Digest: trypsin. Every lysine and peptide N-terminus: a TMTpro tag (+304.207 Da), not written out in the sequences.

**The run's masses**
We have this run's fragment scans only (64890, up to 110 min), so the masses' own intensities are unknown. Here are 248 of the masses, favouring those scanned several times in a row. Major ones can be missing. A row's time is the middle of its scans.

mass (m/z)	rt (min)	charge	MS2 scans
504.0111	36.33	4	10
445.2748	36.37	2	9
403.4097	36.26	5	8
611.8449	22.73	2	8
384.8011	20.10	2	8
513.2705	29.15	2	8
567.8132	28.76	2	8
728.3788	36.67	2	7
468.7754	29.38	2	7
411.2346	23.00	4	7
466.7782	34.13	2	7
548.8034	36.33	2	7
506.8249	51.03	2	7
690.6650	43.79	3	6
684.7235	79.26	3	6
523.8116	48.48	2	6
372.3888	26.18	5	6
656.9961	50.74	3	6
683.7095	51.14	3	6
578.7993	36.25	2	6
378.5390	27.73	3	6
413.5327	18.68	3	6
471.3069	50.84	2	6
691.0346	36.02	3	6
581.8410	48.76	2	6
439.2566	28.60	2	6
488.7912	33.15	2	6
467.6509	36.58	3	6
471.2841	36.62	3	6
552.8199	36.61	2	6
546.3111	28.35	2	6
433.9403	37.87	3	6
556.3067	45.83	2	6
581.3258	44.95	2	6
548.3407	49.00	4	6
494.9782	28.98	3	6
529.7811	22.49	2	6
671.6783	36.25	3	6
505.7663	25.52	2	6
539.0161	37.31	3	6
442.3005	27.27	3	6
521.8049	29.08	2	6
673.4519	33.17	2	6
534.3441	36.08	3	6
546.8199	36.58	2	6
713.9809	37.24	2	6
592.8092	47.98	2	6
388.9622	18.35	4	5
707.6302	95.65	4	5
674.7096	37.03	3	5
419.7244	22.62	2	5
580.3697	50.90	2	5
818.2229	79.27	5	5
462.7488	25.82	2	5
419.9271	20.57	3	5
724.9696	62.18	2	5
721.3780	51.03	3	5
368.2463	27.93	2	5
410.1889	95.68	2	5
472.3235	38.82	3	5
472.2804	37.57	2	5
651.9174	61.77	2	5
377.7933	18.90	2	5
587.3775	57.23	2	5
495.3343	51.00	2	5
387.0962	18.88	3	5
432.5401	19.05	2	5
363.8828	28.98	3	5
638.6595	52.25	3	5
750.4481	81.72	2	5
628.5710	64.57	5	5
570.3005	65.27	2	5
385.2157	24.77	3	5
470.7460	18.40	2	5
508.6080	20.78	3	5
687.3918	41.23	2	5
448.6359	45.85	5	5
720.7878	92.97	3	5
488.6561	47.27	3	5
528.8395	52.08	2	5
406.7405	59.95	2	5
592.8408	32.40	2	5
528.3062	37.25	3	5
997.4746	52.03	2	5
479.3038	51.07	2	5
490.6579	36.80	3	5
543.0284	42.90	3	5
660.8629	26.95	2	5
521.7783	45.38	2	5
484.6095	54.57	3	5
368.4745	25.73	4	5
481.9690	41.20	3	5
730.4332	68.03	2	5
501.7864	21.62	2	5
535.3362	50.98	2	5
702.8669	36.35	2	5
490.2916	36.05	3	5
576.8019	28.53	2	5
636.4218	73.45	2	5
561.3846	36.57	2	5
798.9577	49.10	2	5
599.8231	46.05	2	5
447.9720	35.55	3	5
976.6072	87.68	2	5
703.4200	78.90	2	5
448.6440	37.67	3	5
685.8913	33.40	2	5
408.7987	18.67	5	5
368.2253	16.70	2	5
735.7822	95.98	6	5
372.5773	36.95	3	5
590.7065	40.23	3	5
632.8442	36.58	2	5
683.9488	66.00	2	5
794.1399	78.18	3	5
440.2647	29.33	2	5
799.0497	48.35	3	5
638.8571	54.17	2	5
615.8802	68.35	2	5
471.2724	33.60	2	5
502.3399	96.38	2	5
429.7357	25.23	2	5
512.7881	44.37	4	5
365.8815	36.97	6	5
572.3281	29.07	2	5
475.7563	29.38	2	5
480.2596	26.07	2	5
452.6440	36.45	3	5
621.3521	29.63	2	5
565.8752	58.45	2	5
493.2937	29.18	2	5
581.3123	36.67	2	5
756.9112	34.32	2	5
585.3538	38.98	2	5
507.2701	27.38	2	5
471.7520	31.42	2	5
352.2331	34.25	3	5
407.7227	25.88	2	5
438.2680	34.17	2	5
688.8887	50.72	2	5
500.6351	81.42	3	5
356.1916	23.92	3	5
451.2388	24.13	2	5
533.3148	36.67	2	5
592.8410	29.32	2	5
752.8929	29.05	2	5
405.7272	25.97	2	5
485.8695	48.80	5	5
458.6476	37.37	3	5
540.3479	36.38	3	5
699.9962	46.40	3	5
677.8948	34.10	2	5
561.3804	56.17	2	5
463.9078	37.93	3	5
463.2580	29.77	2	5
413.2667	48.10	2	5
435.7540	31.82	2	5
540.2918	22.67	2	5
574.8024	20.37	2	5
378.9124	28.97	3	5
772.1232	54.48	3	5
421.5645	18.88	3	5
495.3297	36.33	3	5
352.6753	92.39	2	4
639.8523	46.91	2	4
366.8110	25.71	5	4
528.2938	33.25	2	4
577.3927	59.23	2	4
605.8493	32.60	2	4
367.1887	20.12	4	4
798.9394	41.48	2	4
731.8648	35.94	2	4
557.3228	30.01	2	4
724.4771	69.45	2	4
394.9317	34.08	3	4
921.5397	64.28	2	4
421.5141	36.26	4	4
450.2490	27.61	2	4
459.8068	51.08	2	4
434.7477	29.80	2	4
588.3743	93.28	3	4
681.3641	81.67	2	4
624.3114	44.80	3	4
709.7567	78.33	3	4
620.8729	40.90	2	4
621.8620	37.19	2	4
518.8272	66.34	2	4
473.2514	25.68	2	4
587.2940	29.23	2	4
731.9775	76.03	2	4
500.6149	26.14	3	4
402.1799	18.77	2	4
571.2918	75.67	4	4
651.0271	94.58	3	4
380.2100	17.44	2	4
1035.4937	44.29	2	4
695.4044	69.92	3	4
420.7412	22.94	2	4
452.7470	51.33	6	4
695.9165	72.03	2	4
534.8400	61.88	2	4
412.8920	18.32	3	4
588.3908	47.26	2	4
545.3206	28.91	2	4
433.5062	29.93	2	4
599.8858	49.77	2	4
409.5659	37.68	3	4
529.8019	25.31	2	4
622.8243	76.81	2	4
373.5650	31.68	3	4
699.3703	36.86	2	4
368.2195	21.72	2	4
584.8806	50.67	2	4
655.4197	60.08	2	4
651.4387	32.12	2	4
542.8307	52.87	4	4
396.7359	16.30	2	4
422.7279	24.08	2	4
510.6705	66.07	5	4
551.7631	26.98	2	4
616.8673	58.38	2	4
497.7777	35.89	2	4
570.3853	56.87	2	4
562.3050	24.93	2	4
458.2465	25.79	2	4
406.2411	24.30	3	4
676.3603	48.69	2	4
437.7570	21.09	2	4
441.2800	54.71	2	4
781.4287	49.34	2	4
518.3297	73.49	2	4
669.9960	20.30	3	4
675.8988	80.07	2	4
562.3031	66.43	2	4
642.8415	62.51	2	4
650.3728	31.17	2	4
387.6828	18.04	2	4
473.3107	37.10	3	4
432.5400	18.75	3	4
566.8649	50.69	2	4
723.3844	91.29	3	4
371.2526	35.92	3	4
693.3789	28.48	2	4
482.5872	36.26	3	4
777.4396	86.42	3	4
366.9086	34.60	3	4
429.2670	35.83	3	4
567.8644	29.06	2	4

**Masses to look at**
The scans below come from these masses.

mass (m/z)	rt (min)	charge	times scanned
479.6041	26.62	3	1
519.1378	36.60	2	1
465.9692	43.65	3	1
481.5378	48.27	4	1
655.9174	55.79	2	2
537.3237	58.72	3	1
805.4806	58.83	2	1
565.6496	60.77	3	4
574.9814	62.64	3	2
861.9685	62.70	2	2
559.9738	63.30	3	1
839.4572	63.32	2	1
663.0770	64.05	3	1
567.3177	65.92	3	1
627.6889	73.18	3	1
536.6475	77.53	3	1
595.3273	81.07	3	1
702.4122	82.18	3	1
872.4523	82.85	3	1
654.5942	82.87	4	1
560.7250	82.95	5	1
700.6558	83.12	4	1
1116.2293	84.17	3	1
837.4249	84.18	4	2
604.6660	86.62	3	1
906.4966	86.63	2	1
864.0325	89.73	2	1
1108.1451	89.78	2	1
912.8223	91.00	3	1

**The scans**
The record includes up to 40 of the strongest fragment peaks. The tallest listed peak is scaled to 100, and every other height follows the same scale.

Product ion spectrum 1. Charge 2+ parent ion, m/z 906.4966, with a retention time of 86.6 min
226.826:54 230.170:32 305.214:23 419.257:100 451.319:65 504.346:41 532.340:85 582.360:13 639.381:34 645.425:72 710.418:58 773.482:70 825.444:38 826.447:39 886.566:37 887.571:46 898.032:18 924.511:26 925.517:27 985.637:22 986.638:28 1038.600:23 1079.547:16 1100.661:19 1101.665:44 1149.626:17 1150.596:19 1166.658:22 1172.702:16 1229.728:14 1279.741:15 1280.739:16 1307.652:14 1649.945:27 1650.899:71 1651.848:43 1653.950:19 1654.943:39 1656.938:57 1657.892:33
Suggested sequence: SLVEAAFSQLSAER (0.60)
Peaks accounted for: {"whole tag": 305.214, "y(10)": 1079.547, "y(12)": 1307.652}
Apparently also in the isolation window: NIIQLVDAGMK [z=2] - y(1) 451.319, b(2) 532.340, y(2) 582.360, y(3) 639.381, b(3) 645.425, y(4) 710.418, b(4) 773.482, y(5) 825.444, b(5) 886.566, y(6) 924.511, b(6) 985.637, b(7) 1100.661

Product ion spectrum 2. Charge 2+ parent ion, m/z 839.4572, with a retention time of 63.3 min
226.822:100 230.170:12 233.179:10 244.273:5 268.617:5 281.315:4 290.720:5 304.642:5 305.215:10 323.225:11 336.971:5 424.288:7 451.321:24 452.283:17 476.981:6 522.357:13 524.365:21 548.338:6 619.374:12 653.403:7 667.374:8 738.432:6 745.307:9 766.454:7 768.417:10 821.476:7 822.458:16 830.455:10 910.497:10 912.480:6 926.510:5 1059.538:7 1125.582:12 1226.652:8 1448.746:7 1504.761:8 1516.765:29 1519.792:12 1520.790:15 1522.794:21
Suggested sequence: FTNTSGFAN[-17.0265]K (0.75)
Peaks accounted for: {"y(1)": 451.321, "b(1)": 452.283, "y(8)": 1125.582, "y(3)": 619.374, "precursor-H2O 2+": 830.455, "y(6)": 910.497, "whole tag": 305.215, "b(4)": 768.417, "b(3)": 667.374, "y(9)": 1226.652, "a(1)": 424.288, "b(7)": 1059.538, "y(4)": 766.454, "y(2)": 548.338, "b(6)": 912.480}

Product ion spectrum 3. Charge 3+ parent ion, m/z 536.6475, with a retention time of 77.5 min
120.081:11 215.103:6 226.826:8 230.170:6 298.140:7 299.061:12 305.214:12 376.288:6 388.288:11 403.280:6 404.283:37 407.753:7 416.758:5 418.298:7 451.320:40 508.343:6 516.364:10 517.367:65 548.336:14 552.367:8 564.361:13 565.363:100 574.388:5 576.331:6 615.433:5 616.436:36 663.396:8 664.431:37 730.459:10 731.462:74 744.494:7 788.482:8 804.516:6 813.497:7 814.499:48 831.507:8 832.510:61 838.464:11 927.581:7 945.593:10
Suggested sequence: IFTDGFATK (0.99)
Peaks accounted for: {"b(2)": 565.363, "y(1)": 451.320, "whole tag": 305.214, "b(5)": 838.464, "imm(F)": 120.081, "y(2)": 552.367, "b(1)": 418.298}
Apparently also in the isolation window: VIVDTLVNK [z=3] - b(2) 517.367, b(3) 616.436, y(3) 664.431, b(4) 731.462, b(5) 832.510, b(6) 945.593

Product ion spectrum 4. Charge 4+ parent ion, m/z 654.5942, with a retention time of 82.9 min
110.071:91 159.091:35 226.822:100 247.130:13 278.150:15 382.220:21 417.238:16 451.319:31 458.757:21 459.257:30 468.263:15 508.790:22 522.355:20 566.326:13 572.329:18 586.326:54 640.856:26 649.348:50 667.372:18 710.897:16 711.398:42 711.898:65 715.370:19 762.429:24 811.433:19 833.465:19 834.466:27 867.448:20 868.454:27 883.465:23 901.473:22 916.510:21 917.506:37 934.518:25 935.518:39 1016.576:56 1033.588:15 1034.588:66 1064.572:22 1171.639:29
Suggested sequence: NFTFSWVAGDLDQNGHAK (0.90)
Peaks accounted for: {"imm(H)": 110.071, "imm(W)": 159.091, "y(1)": 451.319, "b(5)-H2O": 883.465, "b(5)": 901.473, "y(2)": 522.355, "y(11) 2+": 715.370, "b(3)": 667.372, "b(2)": 566.326}

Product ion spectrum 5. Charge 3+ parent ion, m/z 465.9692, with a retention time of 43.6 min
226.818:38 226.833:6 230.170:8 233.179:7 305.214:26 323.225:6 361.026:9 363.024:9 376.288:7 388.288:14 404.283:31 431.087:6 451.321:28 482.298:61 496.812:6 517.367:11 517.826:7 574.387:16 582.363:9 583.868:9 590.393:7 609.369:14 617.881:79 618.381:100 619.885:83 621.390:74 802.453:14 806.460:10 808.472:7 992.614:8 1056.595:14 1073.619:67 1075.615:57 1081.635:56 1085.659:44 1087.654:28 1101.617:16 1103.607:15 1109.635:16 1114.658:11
Suggested sequence: VLGNTRK (0.55)
Peaks accounted for: {"b(1)": 404.283, "y(1)": 451.321, "whole tag": 305.214, "b(3)": 574.387, "b(2)": 517.367, "y(6)": 992.614, "y(2)-NH3": 590.393, "a(1)": 376.288, "y(6) 2+": 496.812}

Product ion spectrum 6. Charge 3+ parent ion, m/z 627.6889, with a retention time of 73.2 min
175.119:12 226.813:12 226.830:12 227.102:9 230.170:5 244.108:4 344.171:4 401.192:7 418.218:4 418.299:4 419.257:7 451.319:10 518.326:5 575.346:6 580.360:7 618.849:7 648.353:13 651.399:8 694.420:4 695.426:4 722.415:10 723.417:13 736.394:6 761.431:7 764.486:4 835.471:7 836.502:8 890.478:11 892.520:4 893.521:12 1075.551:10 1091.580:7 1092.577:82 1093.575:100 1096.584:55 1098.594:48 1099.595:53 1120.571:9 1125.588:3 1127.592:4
Suggested sequence: IDDIEPELAEK picked at isotope +1 (0.90)
Peaks accounted for: {"b(3)": 648.353, "y(5)": 893.521, "b(5)": 890.478, "y(1)": 451.319, "y(3)": 651.399, "b(4)": 761.431, "y(2)": 580.360, "b(1)": 418.299, "y(4)": 764.486}

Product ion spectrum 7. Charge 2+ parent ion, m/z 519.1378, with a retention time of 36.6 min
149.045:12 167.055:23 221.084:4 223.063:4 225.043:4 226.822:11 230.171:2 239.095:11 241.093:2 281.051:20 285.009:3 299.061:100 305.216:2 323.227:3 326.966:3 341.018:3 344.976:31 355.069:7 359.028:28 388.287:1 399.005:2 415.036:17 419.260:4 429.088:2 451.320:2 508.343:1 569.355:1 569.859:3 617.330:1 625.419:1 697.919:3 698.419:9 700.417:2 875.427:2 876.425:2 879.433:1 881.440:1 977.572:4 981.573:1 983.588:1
Suggested sequence: no confident match

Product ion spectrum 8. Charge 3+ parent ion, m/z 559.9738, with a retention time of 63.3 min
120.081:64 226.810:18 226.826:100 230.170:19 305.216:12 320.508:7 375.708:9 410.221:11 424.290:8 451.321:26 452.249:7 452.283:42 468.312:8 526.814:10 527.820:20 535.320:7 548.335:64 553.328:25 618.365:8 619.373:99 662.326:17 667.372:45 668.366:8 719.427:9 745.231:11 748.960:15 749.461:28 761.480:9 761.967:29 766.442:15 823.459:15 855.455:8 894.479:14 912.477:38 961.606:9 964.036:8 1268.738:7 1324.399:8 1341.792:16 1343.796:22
Suggested sequence: FTNTSGFAN[-17.0265]K (0.75)
Peaks accounted for: {"y(3)": 619.373, "imm(F)": 120.081, "y(2)": 548.335, "b(3)": 667.372, "b(1)": 452.283, "b(6)": 912.477, "y(1)": 451.321, "b(2)": 553.328, "y(4)": 766.442, "y(5)": 823.459, "whole tag": 305.216, "b(5)": 855.455, "a(1)": 424.290, "b(2)-H2O": 535.320}

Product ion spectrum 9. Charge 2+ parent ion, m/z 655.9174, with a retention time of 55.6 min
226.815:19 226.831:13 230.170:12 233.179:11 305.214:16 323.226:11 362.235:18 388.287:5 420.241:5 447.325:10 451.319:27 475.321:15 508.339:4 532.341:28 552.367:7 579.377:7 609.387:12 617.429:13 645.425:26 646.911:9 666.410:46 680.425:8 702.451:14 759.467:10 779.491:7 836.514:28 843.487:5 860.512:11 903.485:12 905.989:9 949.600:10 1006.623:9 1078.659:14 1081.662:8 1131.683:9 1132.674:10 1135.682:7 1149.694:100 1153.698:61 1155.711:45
Suggested sequence: GLGIGGTK (0.99)
Peaks accounted for: {"y(4)": 666.410, "b(3)": 532.341, "y(6)": 836.514, "y(1)": 451.319, "b(4)": 645.425, "b(1)": 362.235, "whole tag": 305.214, "b(2)": 475.321, "b(5)": 702.451, "a(4)": 617.429, "y(3)": 609.387, "b(7)": 860.512, "a(2)": 447.325, "b(6)": 759.467, "y(7)": 949.600, "precursor-H2O 2+": 646.911, "y(2)": 552.367, "y(5)": 779.491}

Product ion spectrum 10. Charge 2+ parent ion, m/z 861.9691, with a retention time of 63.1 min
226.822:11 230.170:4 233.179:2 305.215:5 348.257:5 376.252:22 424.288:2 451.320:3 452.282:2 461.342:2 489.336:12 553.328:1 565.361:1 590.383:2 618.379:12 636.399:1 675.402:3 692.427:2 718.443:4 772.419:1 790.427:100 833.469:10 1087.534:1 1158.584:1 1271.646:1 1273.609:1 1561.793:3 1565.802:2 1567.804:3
Suggested sequence: FTNTS[+27.9949]GFANK (0.25) / FTNT[+27.9949]SGFANK (0.15)
Fragments explained for the first candidate: {"whole tag": 305.215, "y(1)": 451.320, "b(1)": 452.282, "a(1)": 424.288, "y(3)": 636.399, "b(7)": 1087.534, "b(2)": 553.328, "y(9)": 1271.646, "y(2)": 565.361}

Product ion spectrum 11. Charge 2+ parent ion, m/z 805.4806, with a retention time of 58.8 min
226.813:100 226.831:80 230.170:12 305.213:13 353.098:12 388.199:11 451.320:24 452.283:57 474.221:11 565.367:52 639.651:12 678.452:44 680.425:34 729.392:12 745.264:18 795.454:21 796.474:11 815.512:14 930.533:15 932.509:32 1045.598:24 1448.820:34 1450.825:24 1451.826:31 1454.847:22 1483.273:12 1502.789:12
Suggested sequence: FIIHDASAK (0.99)
Peaks accounted for: {"b(1)": 452.283, "b(2)": 565.367, "b(3)": 678.452, "y(4)": 680.425, "y(6)": 932.509, "y(1)": 451.320, "y(7)": 1045.598, "y(5)": 795.454, "b(5)": 930.533, "b(4)": 815.512, "whole tag": 305.213, "precursor-H2O 2+": 796.474}

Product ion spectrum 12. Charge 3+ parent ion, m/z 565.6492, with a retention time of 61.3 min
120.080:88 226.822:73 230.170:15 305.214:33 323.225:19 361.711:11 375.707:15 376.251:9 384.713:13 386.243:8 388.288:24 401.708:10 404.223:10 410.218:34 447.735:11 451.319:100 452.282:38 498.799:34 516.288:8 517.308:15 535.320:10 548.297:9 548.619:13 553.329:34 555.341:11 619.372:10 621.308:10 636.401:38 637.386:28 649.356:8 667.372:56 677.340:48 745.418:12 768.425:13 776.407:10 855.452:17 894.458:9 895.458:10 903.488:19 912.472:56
Suggested sequence: FTNTSGFANK (0.99)
Peaks accounted for: {"y(1)": 451.319, "imm(F)": 120.080, "b(6)": 912.472, "b(3)": 667.372, "b(1)": 452.282, "y(3)": 636.401, "b(2)": 553.329, "whole tag": 305.214, "b(5)": 855.452, "b(4)": 768.425, "y(3)-NH3": 619.372, "b(2)-H2O": 535.320, "b(6)-H2O iso1": 895.458, "b(6)-H2O": 894.458, "b(3)-H2O": 649.356}

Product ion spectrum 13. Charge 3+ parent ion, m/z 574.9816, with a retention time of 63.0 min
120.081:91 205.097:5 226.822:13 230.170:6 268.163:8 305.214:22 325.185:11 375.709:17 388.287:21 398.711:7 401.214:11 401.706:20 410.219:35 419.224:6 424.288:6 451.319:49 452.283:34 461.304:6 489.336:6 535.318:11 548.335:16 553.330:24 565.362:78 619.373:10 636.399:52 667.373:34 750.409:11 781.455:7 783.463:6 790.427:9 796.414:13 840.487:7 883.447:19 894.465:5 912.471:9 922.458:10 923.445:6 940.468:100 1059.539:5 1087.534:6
Relative to scan 12, the neutral mass is about 28.00 Da heavier. Recurring here: scan 12's b(1), b(2), b(3), y(1) and y(3). Shifted by that mass: that scan's b(4) to 796.414, b(5) to 883.447, b(6) to 940.468.
Suggested sequence: FTNT[+27.9949]SGFANK (0.85) / FTNTS[+27.9949]GFANK (0.05)
Fragments explained for the first candidate: {"b(6)": 940.468, "imm(F)": 120.081, "y(2)": 565.362, "y(3)": 636.399, "y(1)": 451.319, "b(3)": 667.373, "b(1)": 452.283, "b(2)": 553.330, "whole tag": 305.214, "b(5)": 883.447, "y(2)-NH3": 548.335, "b(4)": 796.414, "b(2)-H2O": 535.318, "y(3)-NH3": 619.373, "b(6)-H2O": 922.458, "a(6)": 912.471, "y(5)": 840.487, "b(6)-NH3": 923.445, "y(4)": 783.463, "a(1)": 424.288, "b(7)": 1087.534, "a(7)": 1059.539, "GF internal": 205.097}

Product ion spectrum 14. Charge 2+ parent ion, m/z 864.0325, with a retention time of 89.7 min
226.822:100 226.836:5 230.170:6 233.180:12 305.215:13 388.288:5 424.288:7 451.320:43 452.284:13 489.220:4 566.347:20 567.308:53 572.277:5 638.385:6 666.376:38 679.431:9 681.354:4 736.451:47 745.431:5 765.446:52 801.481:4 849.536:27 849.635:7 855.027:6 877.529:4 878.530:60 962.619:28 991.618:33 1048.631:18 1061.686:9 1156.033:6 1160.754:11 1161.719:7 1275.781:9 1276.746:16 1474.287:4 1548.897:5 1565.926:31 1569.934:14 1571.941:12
Suggested sequence: FDVVLLGIDK (0.99)
Peaks accounted for: {"b(5)": 878.530, "b(2)": 567.308, "b(4)": 765.446, "y(4)": 736.451, "y(1)": 451.320, "b(3)": 666.376, "b(6)": 991.618, "y(6)": 962.619, "y(5)": 849.536, "y(2)": 566.347, "b(7)": 1048.631, "b(9)": 1276.746, "whole tag": 305.215, "b(1)": 452.284, "y(8)": 1160.754, "y(7)": 1061.686, "y(9)": 1275.781, "y(3)": 679.431, "a(1)": 424.288, "b(8)": 1161.719, "precursor-H2O 2+": 855.027}

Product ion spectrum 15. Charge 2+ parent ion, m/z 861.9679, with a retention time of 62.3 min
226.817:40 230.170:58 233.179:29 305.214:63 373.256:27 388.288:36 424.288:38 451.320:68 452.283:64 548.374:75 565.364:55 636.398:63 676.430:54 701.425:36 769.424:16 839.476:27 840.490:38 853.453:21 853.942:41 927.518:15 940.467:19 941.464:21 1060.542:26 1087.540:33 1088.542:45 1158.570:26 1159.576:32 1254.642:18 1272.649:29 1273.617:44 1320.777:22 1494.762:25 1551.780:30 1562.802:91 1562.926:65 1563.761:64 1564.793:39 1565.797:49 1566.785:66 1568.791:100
Suggested sequence: FT[+27.9949]NTSGFANK (0.40) / FTNT[+27.9949]SGFANK (0.40)
Fragments explained for the first candidate: {"y(1)": 451.320, "b(1)": 452.283, "whole tag": 305.214, "y(3)": 636.398, "y(2)": 565.364, "a(1)": 424.288, "y(5)": 840.490, "b(7)": 1087.540, "b(8) iso1": 1159.576, "b(8)": 1158.570, "b(6) iso1": 941.464, "precursor-NH3 2+": 853.453, "b(6)": 940.467, "y(9)-NH3": 1254.642, "y(6)": 927.518}

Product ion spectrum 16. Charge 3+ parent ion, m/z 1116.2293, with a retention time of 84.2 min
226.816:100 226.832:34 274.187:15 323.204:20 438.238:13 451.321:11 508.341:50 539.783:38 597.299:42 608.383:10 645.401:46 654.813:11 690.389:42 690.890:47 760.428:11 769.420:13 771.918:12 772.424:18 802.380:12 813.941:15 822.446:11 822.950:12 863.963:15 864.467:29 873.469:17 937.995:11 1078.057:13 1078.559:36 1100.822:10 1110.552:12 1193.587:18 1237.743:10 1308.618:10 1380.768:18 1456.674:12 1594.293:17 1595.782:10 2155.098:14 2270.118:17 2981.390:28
Suggested sequence: FRPYVGAGINYTTFFDN[+0.9840]GFNDHGK (0.90)
Peaks accounted for: {"y(2)": 508.341, "b(10) 2+ iso1": 690.890, "y(3)": 645.401, "y(8) 2+": 597.299, "b(10) 2+": 690.389, "y(7) 2+": 539.783, "y(7)": 1078.559, "b(13)-NH3 2+": 864.467, "y(3) 2+": 323.204, "b(11) 2+ iso1": 772.424, "y(8)": 1193.587, "b(12)-NH3 2+": 813.941, "b(13)-H2O 2+": 863.963, "b(12) 2+ iso1": 822.950, "b(11) 2+": 771.918, "precursor-NH3 3+": 1110.552, "y(1)": 451.321, "b(12) 2+": 822.446, "b(14)-NH3 2+": 937.995, "y(4)": 760.428, "y(9) 2+": 654.813, "b(2)": 608.383, "y(9)": 1308.618}

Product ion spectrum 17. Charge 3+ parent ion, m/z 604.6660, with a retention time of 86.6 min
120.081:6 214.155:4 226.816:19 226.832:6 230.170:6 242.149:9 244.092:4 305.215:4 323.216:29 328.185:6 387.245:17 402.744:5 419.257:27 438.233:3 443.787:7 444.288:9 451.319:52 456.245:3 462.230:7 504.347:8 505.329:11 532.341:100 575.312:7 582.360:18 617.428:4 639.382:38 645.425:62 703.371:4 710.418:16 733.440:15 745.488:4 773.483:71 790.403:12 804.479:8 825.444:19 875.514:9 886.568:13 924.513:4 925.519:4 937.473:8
Suggested sequence: SLVEAAFSQLSAER (0.90)
Peaks accounted for: {"b(4)": 733.440, "y(7)": 790.403, "b(2)": 505.329, "b(6)": 875.514, "b(5)": 804.479, "y(8)": 937.473, "y(5)": 575.312, "y(4)": 462.230, "imm(F)": 120.081, "y(6)": 703.371, "whole tag": 305.215}

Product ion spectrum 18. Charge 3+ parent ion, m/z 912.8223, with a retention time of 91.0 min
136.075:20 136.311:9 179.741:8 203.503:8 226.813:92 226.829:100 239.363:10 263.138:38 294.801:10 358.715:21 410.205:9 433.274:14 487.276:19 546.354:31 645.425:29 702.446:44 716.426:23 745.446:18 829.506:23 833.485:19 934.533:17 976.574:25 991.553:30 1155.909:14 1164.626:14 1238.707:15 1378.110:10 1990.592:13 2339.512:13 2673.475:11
Suggested sequence: GAIVGMTGYGESAPADKLFPF (0.99)
Peaks accounted for: {"b(5)": 702.446, "y(2)": 263.138, "b(3)": 546.354, "b(8)": 991.553, "b(4)": 645.425, "PADKLF internal": 976.574, "PADK internal": 716.426, "PADKL internal": 829.506, "imm(Y)": 136.075, "b(6)": 833.485, "b(7)": 934.533, "y(8)": 1238.707, "b(2)": 433.274, "y(3)": 410.205}

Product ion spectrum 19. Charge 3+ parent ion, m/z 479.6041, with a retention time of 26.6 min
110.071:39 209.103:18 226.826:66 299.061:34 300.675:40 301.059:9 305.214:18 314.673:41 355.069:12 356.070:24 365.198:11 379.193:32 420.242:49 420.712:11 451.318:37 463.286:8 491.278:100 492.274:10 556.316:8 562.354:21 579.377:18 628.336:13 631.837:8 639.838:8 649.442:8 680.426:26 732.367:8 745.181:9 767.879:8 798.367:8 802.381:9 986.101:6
Suggested sequence: DAHETQK (0.99)
Peaks accounted for: {"b(2)": 491.278, "b(1)": 420.242, "b(3) 2+": 314.673, "imm(H)": 110.071, "y(1)": 451.318, "b(4) 2+": 379.193, "y(3)": 680.426, "y(2)-NH3": 562.354, "whole tag": 305.214, "y(2)": 579.377, "AH internal": 209.103, "b(3)": 628.336, "b(5)-H2O 2+": 420.712, "a(2)": 463.286}

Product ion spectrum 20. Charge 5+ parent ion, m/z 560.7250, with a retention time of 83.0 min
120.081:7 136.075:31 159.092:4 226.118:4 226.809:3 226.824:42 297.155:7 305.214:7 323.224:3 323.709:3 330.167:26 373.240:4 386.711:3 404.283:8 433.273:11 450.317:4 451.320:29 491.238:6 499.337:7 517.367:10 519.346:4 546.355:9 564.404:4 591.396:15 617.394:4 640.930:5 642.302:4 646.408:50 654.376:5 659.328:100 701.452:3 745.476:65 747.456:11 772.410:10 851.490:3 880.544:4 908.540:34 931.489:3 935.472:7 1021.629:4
Suggested sequence: QLAEDPFNNWVALNKK (0.90)
Peaks accounted for: {"y(1)": 451.320, "y(5) 2+": 591.396, "b(1)": 433.273, "b(2)": 546.355, "imm(F)": 120.081, "y(3) 2+": 499.337, "whole tag": 305.214, "y(6) 2+": 640.930, "imm(W)": 159.092, "b(3)": 617.394}
Apparently also in the isolation window: VLEVYLPAQMGR [z=3] - y(4) 491.238, b(2) 517.367, b(3) 646.408, y(6) 659.328, b(4) 745.476, y(7) 772.410, b(5) 908.540, y(8) 935.472, b(6) 1021.629

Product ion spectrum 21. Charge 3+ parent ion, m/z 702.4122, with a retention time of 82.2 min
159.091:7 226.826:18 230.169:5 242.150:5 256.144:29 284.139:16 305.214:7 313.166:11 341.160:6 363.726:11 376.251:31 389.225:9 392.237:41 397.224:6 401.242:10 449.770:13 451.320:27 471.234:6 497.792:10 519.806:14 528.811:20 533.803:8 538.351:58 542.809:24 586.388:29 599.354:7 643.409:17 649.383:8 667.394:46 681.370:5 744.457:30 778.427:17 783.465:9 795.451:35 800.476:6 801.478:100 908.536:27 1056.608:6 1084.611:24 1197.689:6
Suggested sequence: APIGTGPWILQESK (0.99)
Peaks accounted for: {"b(6)": 801.478, "y(2)": 538.351, "y(3)": 667.394, "y(4)": 795.451, "b(1)": 376.251, "b(5)": 744.457, "b(3)": 586.388, "PW-CO internal": 256.144, "y(5)": 908.536, "y(1)": 451.320, "b(8)": 1084.611, "y(4)-NH3": 778.427, "b(4)": 643.409, "PW internal": 284.139, "y(4)-H2O 2+": 389.225, "b(6)-H2O": 783.465, "y(3)-H2O": 649.383, "whole tag": 305.214, "imm(W)": 159.091, "GPW internal": 341.160, "b(9)": 1197.689, "a(8)": 1056.608, "PWI internal": 397.224, "LQ internal": 242.150}

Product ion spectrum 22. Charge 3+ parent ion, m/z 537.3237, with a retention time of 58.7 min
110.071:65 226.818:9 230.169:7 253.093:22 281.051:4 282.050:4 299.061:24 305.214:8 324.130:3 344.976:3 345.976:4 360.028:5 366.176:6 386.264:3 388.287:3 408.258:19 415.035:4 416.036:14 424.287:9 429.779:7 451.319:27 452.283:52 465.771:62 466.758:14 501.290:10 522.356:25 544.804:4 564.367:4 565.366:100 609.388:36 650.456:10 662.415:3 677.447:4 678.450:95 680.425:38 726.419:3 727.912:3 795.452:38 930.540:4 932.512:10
Same neutral mass as scan 11, at another charge and at about the same time. The peaks in common include scan 11's b(1), b(2), b(3), b(5), y(1), y(4), y(5) and y(6).
Suggested sequence: FIIHDASAK (0.99)
Peaks accounted for: {"b(2)": 565.366, "b(3)": 678.450, "imm(H)": 110.071, "b(5) 2+": 465.771, "b(1)": 452.283, "y(4)": 680.425, "y(5)": 795.452, "y(3)": 609.388, "y(1)": 451.319, "y(2)": 522.356, "HD internal": 253.093, "b(4) 2+": 408.258, "y(6) 2+": 466.758, "y(6)": 932.512, "b(6) 2+": 501.290, "a(3)": 650.456, "a(1)": 424.287, "whole tag": 305.214, "IHD internal": 366.176, "b(7) 2+": 544.804, "b(5)": 930.540, "HDA internal": 324.130, "y(4)-H2O": 662.415}

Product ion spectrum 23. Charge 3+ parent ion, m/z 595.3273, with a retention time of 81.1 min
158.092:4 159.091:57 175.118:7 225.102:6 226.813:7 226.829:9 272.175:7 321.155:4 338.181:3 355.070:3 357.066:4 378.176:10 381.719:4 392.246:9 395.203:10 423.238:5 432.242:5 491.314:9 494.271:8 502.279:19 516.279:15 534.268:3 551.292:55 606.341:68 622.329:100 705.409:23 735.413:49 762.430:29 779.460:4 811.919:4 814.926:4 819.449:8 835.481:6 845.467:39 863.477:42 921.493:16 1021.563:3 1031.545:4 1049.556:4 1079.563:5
Suggested sequence: SVDVGTWIAGVGYR (0.99)
Peaks accounted for: {"y(6)": 622.329, "b(3)": 606.341, "imm(W)": 159.091, "y(5)": 551.292, "y(7)": 735.413, "b(6)": 863.477, "b(6)-H2O": 845.467, "b(5)": 762.430, "b(4)": 705.409, "y(8)": 921.493, "y(3)": 395.203, "y(3)-NH3": 378.176, "b(2)": 491.314, "b(1)": 392.246, "y(4)": 494.271, "y(1)": 175.118, "a(6)": 835.481, "y(10)": 1079.563, "b(7)": 1049.556, "y(1)-NH3": 158.092, "y(2)-NH3": 321.155, "b(7)-H2O": 1031.545, "y(5)-NH3": 534.268, "a(7)": 1021.563, "y(2)": 338.181}

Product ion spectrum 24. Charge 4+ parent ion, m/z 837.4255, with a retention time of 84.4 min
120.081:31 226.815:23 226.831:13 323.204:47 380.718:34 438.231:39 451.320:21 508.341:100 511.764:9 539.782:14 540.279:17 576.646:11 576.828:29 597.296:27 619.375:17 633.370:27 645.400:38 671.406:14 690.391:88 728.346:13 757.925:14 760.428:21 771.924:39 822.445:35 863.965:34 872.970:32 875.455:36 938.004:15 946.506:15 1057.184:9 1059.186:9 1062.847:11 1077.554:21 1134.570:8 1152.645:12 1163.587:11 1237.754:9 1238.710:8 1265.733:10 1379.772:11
The same neutral mass as scan 16, at another charge and at about the same time. A modification may sit on another residue here, which would move the fragments between the two sites. Recurring here: scan 16's b(11) 2+, b(12) 2+, y(1), y(2), y(3), y(3) 2+, y(4) and y(8) 2+.
Suggested sequence: FRPYVGAGINYTTFFDNGFN[+0.9840]DHGK (0.95) / FRPYVGAGINYTTFFDN[+0.9840]GFNDHGK (0.05)
Fragments explained for the first candidate: {"y(2)": 508.341, "b(10) 2+": 690.391, "y(3) 2+": 323.204, "b(11) 2+": 771.924, "y(5) 2+": 438.231, "y(3)": 645.400, "y(5)": 875.455, "b(12) 2+": 822.445, "b(13)-H2O 2+": 863.965, "y(4) 2+": 380.718, "b(13) 2+": 872.970, "imm(F)": 120.081, "b(8) 2+": 576.828, "b(9) 2+": 633.370, "y(8) 2+": 597.296, "y(1)": 451.320, "y(4)": 760.428, "b(16) 2+": 1077.554, "y(7) 2+": 540.279, "b(14) 2+": 946.506, "y(10) 2+": 728.346, "b(8)": 1152.645, "b(10)": 1379.772, "b(9)": 1265.733, "y(6) 2+": 511.764, "b(17) 2+": 1134.570}

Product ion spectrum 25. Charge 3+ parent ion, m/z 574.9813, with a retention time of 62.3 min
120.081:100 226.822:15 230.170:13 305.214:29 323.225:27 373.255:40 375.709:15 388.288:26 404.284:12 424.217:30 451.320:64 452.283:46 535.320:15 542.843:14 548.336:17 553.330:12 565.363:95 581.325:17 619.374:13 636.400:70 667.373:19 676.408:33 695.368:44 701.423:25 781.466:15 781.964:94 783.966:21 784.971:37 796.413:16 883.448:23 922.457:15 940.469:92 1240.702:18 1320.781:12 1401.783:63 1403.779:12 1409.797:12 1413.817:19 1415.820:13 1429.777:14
Same precursor as scan 13. Shared peaks include that scan's b(2), b(3), b(4), b(5), b(6), y(1), y(2) and y(3).
Suggested sequence: FTNT[+27.9949]SGFANK (0.70) / FT[+27.9949]NTSGFANK (0.10)
Fragments explained for the first candidate: {"imm(F)": 120.081, "y(2)": 565.363, "b(6)": 940.469, "y(3)": 636.400, "y(1)": 451.320, "b(1)": 452.283, "whole tag": 305.214, "b(5)": 883.448, "b(3)": 667.373, "y(2)-NH3": 548.336, "b(4)": 796.413, "b(6)-H2O": 922.457, "b(2)-H2O": 535.320, "y(3)-NH3": 619.374, "b(2)": 553.330}

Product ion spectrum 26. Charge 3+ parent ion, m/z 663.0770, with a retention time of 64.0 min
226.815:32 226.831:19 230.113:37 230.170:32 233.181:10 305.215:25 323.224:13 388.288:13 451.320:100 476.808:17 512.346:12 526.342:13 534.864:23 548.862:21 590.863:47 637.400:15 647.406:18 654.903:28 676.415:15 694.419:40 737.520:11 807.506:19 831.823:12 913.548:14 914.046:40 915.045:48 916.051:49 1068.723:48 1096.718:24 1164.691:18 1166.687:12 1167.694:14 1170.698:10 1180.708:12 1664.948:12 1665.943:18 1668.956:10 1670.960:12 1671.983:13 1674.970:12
Suggested sequence: KAGSVELGWK (0.99)
Peaks accounted for: {"y(1)": 451.320, "b(6) 2+": 590.863, "y(3)": 694.419, "whole tag": 305.215, "y(4)": 807.506, "b(7) 2+": 647.406, "b(4) 2+": 476.808, "y(2)": 637.400, "y(3)-H2O": 676.415, "b(5) 2+": 526.342, "b(1)": 737.520}

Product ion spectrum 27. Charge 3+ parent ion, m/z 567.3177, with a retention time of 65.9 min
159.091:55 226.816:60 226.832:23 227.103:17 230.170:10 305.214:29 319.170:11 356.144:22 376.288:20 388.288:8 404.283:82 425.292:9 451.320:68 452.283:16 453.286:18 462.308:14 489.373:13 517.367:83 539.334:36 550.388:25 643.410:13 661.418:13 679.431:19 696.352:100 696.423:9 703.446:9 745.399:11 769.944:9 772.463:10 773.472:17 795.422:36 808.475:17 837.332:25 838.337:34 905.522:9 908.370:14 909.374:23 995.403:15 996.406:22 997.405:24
Suggested sequence: FEDVPEEVK (0.99)
Peaks accounted for: {"b(3)": 696.352, "y(1)": 451.320, "b(4)": 795.422, "whole tag": 305.214, "y(2)": 550.388, "PEE internal": 356.144, "y(3)": 679.431, "y(4)": 808.475, "b(1)": 452.283, "y(3)-H2O": 661.418, "y(5)": 905.522}

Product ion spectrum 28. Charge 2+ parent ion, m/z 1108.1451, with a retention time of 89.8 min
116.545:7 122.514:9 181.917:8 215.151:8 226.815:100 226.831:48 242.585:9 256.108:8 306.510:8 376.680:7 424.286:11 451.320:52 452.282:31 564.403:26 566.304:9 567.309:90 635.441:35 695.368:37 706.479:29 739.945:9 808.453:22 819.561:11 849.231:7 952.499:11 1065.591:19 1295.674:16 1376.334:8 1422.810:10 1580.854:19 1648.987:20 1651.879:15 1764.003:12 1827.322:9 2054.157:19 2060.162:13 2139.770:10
Suggested sequence: FN[+0.9840]QIGSLTETLAAIK (0.99)
Peaks accounted for: {"b(2)": 567.309, "y(1)": 451.320, "b(3)": 695.368, "y(3)": 635.441, "b(1)": 452.282, "y(4)": 706.479, "y(2)": 564.403, "b(4)": 808.453, "y(13)": 1648.987, "b(7)": 1065.591, "b(12)": 1580.854, "b(9)": 1295.674, "b(13)": 1651.879, "y(14)": 1764.003, "a(1)": 424.286, "y(5)": 819.561, "b(6)": 952.499}

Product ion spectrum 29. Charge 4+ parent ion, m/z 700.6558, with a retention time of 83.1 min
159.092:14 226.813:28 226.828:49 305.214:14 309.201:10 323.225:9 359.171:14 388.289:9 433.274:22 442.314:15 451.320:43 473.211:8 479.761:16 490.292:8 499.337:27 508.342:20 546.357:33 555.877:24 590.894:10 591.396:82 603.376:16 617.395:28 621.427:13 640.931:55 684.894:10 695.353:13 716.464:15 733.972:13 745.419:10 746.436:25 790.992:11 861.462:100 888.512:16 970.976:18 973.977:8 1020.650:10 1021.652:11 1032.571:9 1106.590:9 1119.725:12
Same neutral mass as scan 20, at another charge and at about the same time. The peaks in common include scan 20's b(1), b(2), b(3), y(1), y(3) 2+, y(5) 2+ and y(6) 2+.
Suggested sequence: QLAEDPFNNWVALNKK (0.99)
Peaks accounted for: {"b(5)": 861.462, "y(5) 2+": 591.396, "y(6) 2+": 640.931, "y(1)": 451.320, "b(2)": 546.357, "b(3)": 617.395, "y(3) 2+": 499.337, "b(4)": 746.436, "y(4) 2+": 555.877, "b(1)": 433.274, "y(2) 2+": 442.314, "PFN internal": 359.171, "imm(W)": 159.092, "whole tag": 305.214, "y(7) 2+": 733.972, "y(8) 2+": 790.992, "PFNN internal": 473.211}

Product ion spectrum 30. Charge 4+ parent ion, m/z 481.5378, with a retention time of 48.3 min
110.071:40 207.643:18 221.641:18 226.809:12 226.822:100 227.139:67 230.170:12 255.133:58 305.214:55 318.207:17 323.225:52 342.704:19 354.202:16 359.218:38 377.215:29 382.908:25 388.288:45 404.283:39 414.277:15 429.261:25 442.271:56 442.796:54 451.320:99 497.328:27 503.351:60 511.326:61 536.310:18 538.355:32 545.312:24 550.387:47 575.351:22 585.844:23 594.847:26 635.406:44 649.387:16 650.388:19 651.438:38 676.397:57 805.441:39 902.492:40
Suggested sequence: FKHPETSTLVR (0.99)
Peaks accounted for: {"b(3) 2+": 511.326, "y(6)": 676.397, "whole tag": 305.214, "b(2) 2+": 442.796, "imm(H)": 110.071, "y(8)": 902.492, "y(7)": 805.441, "y(5)": 575.351}

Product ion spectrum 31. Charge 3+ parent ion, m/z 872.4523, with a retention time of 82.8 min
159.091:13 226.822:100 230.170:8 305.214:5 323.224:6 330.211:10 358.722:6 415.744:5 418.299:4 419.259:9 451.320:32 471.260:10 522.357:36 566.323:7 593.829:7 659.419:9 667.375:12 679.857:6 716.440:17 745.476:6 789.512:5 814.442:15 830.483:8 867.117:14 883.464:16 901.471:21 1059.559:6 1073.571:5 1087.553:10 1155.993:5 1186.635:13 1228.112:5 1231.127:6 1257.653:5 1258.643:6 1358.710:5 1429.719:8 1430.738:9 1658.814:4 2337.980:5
The same neutral mass as scan 4, at another charge and at about the same time. Recurring here: scan 4's b(2), b(3), b(5), y(1) and y(2).
Suggested sequence: NFTFSWVAGDLDQNGHAK (0.99)
Peaks accounted for: {"y(2)": 522.357, "y(1)": 451.320, "b(5)": 901.471, "y(4)": 716.440, "b(5)-H2O": 883.464, "b(4)": 814.442, "b(7)": 1186.635, "imm(W)": 159.091, "b(3)": 667.375, "y(6)-NH3 2+": 471.260, "b(6)": 1087.553, "y(3) 2+": 330.211, "b(1)": 419.259, "y(3)": 659.419, "b(10)": 1429.719, "y(5)": 830.483, "b(2)": 566.323, "y(8) 2+": 593.829, "a(6)": 1059.559, "y(10) 2+": 679.857, "y(4) 2+": 358.722, "y(7)": 1073.571, "y(5) 2+": 415.744, "y(10)": 1358.710, "b(8)": 1257.653, "whole tag": 305.214}

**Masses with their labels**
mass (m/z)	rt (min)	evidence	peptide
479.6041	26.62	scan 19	DAHETQK
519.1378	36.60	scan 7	unlabelled
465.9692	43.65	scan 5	VLGNTRK (uncertain)
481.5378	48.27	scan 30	FKHPETSTLVR
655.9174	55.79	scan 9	GLGIGGTK
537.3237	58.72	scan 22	FIIHDASAK
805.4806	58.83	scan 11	FIIHDASAK
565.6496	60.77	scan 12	FTNTSGFANK
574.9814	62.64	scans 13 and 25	FTNT[+27.9949]SGFANK (site uncertain)
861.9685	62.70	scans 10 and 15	FT[+27.9949]NTSGFANK (site uncertain)
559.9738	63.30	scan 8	FTNTSGFAN[-17.0265]K (uncertain)
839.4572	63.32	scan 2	FTNTSGFAN[-17.0265]K (uncertain)
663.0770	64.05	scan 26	KAGSVELGWK
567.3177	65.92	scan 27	FEDVPEEVK
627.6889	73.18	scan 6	IDDIEPELAEK picked at isotope +1
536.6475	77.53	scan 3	IFTDGFATK
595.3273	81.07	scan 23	SVDVGTWIAGVGYR
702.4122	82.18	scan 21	APIGTGPWILQESK
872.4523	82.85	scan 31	NFTFSWVAGDLDQNGHAK
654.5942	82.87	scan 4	NFTFSWVAGDLDQNGHAK
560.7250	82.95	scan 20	QLAEDPFNNWVALNKK
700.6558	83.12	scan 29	QLAEDPFNNWVALNKK
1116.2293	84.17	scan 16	FRPYVGAGINYTTFFDN[+0.9840]GFNDHGK
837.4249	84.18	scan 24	FRPYVGAGINYTTFFDNGFN[+0.9840]DHGK (site uncertain)
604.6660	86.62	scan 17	SLVEAAFSQLSAER
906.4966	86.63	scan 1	SLVEAAFSQLSAER (uncertain)
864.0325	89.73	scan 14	FDVVLLGIDK
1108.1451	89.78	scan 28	FN[+0.9840]QIGSLTETLAAIK
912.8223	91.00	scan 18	GAIVGMTGYGESAPADKLFPF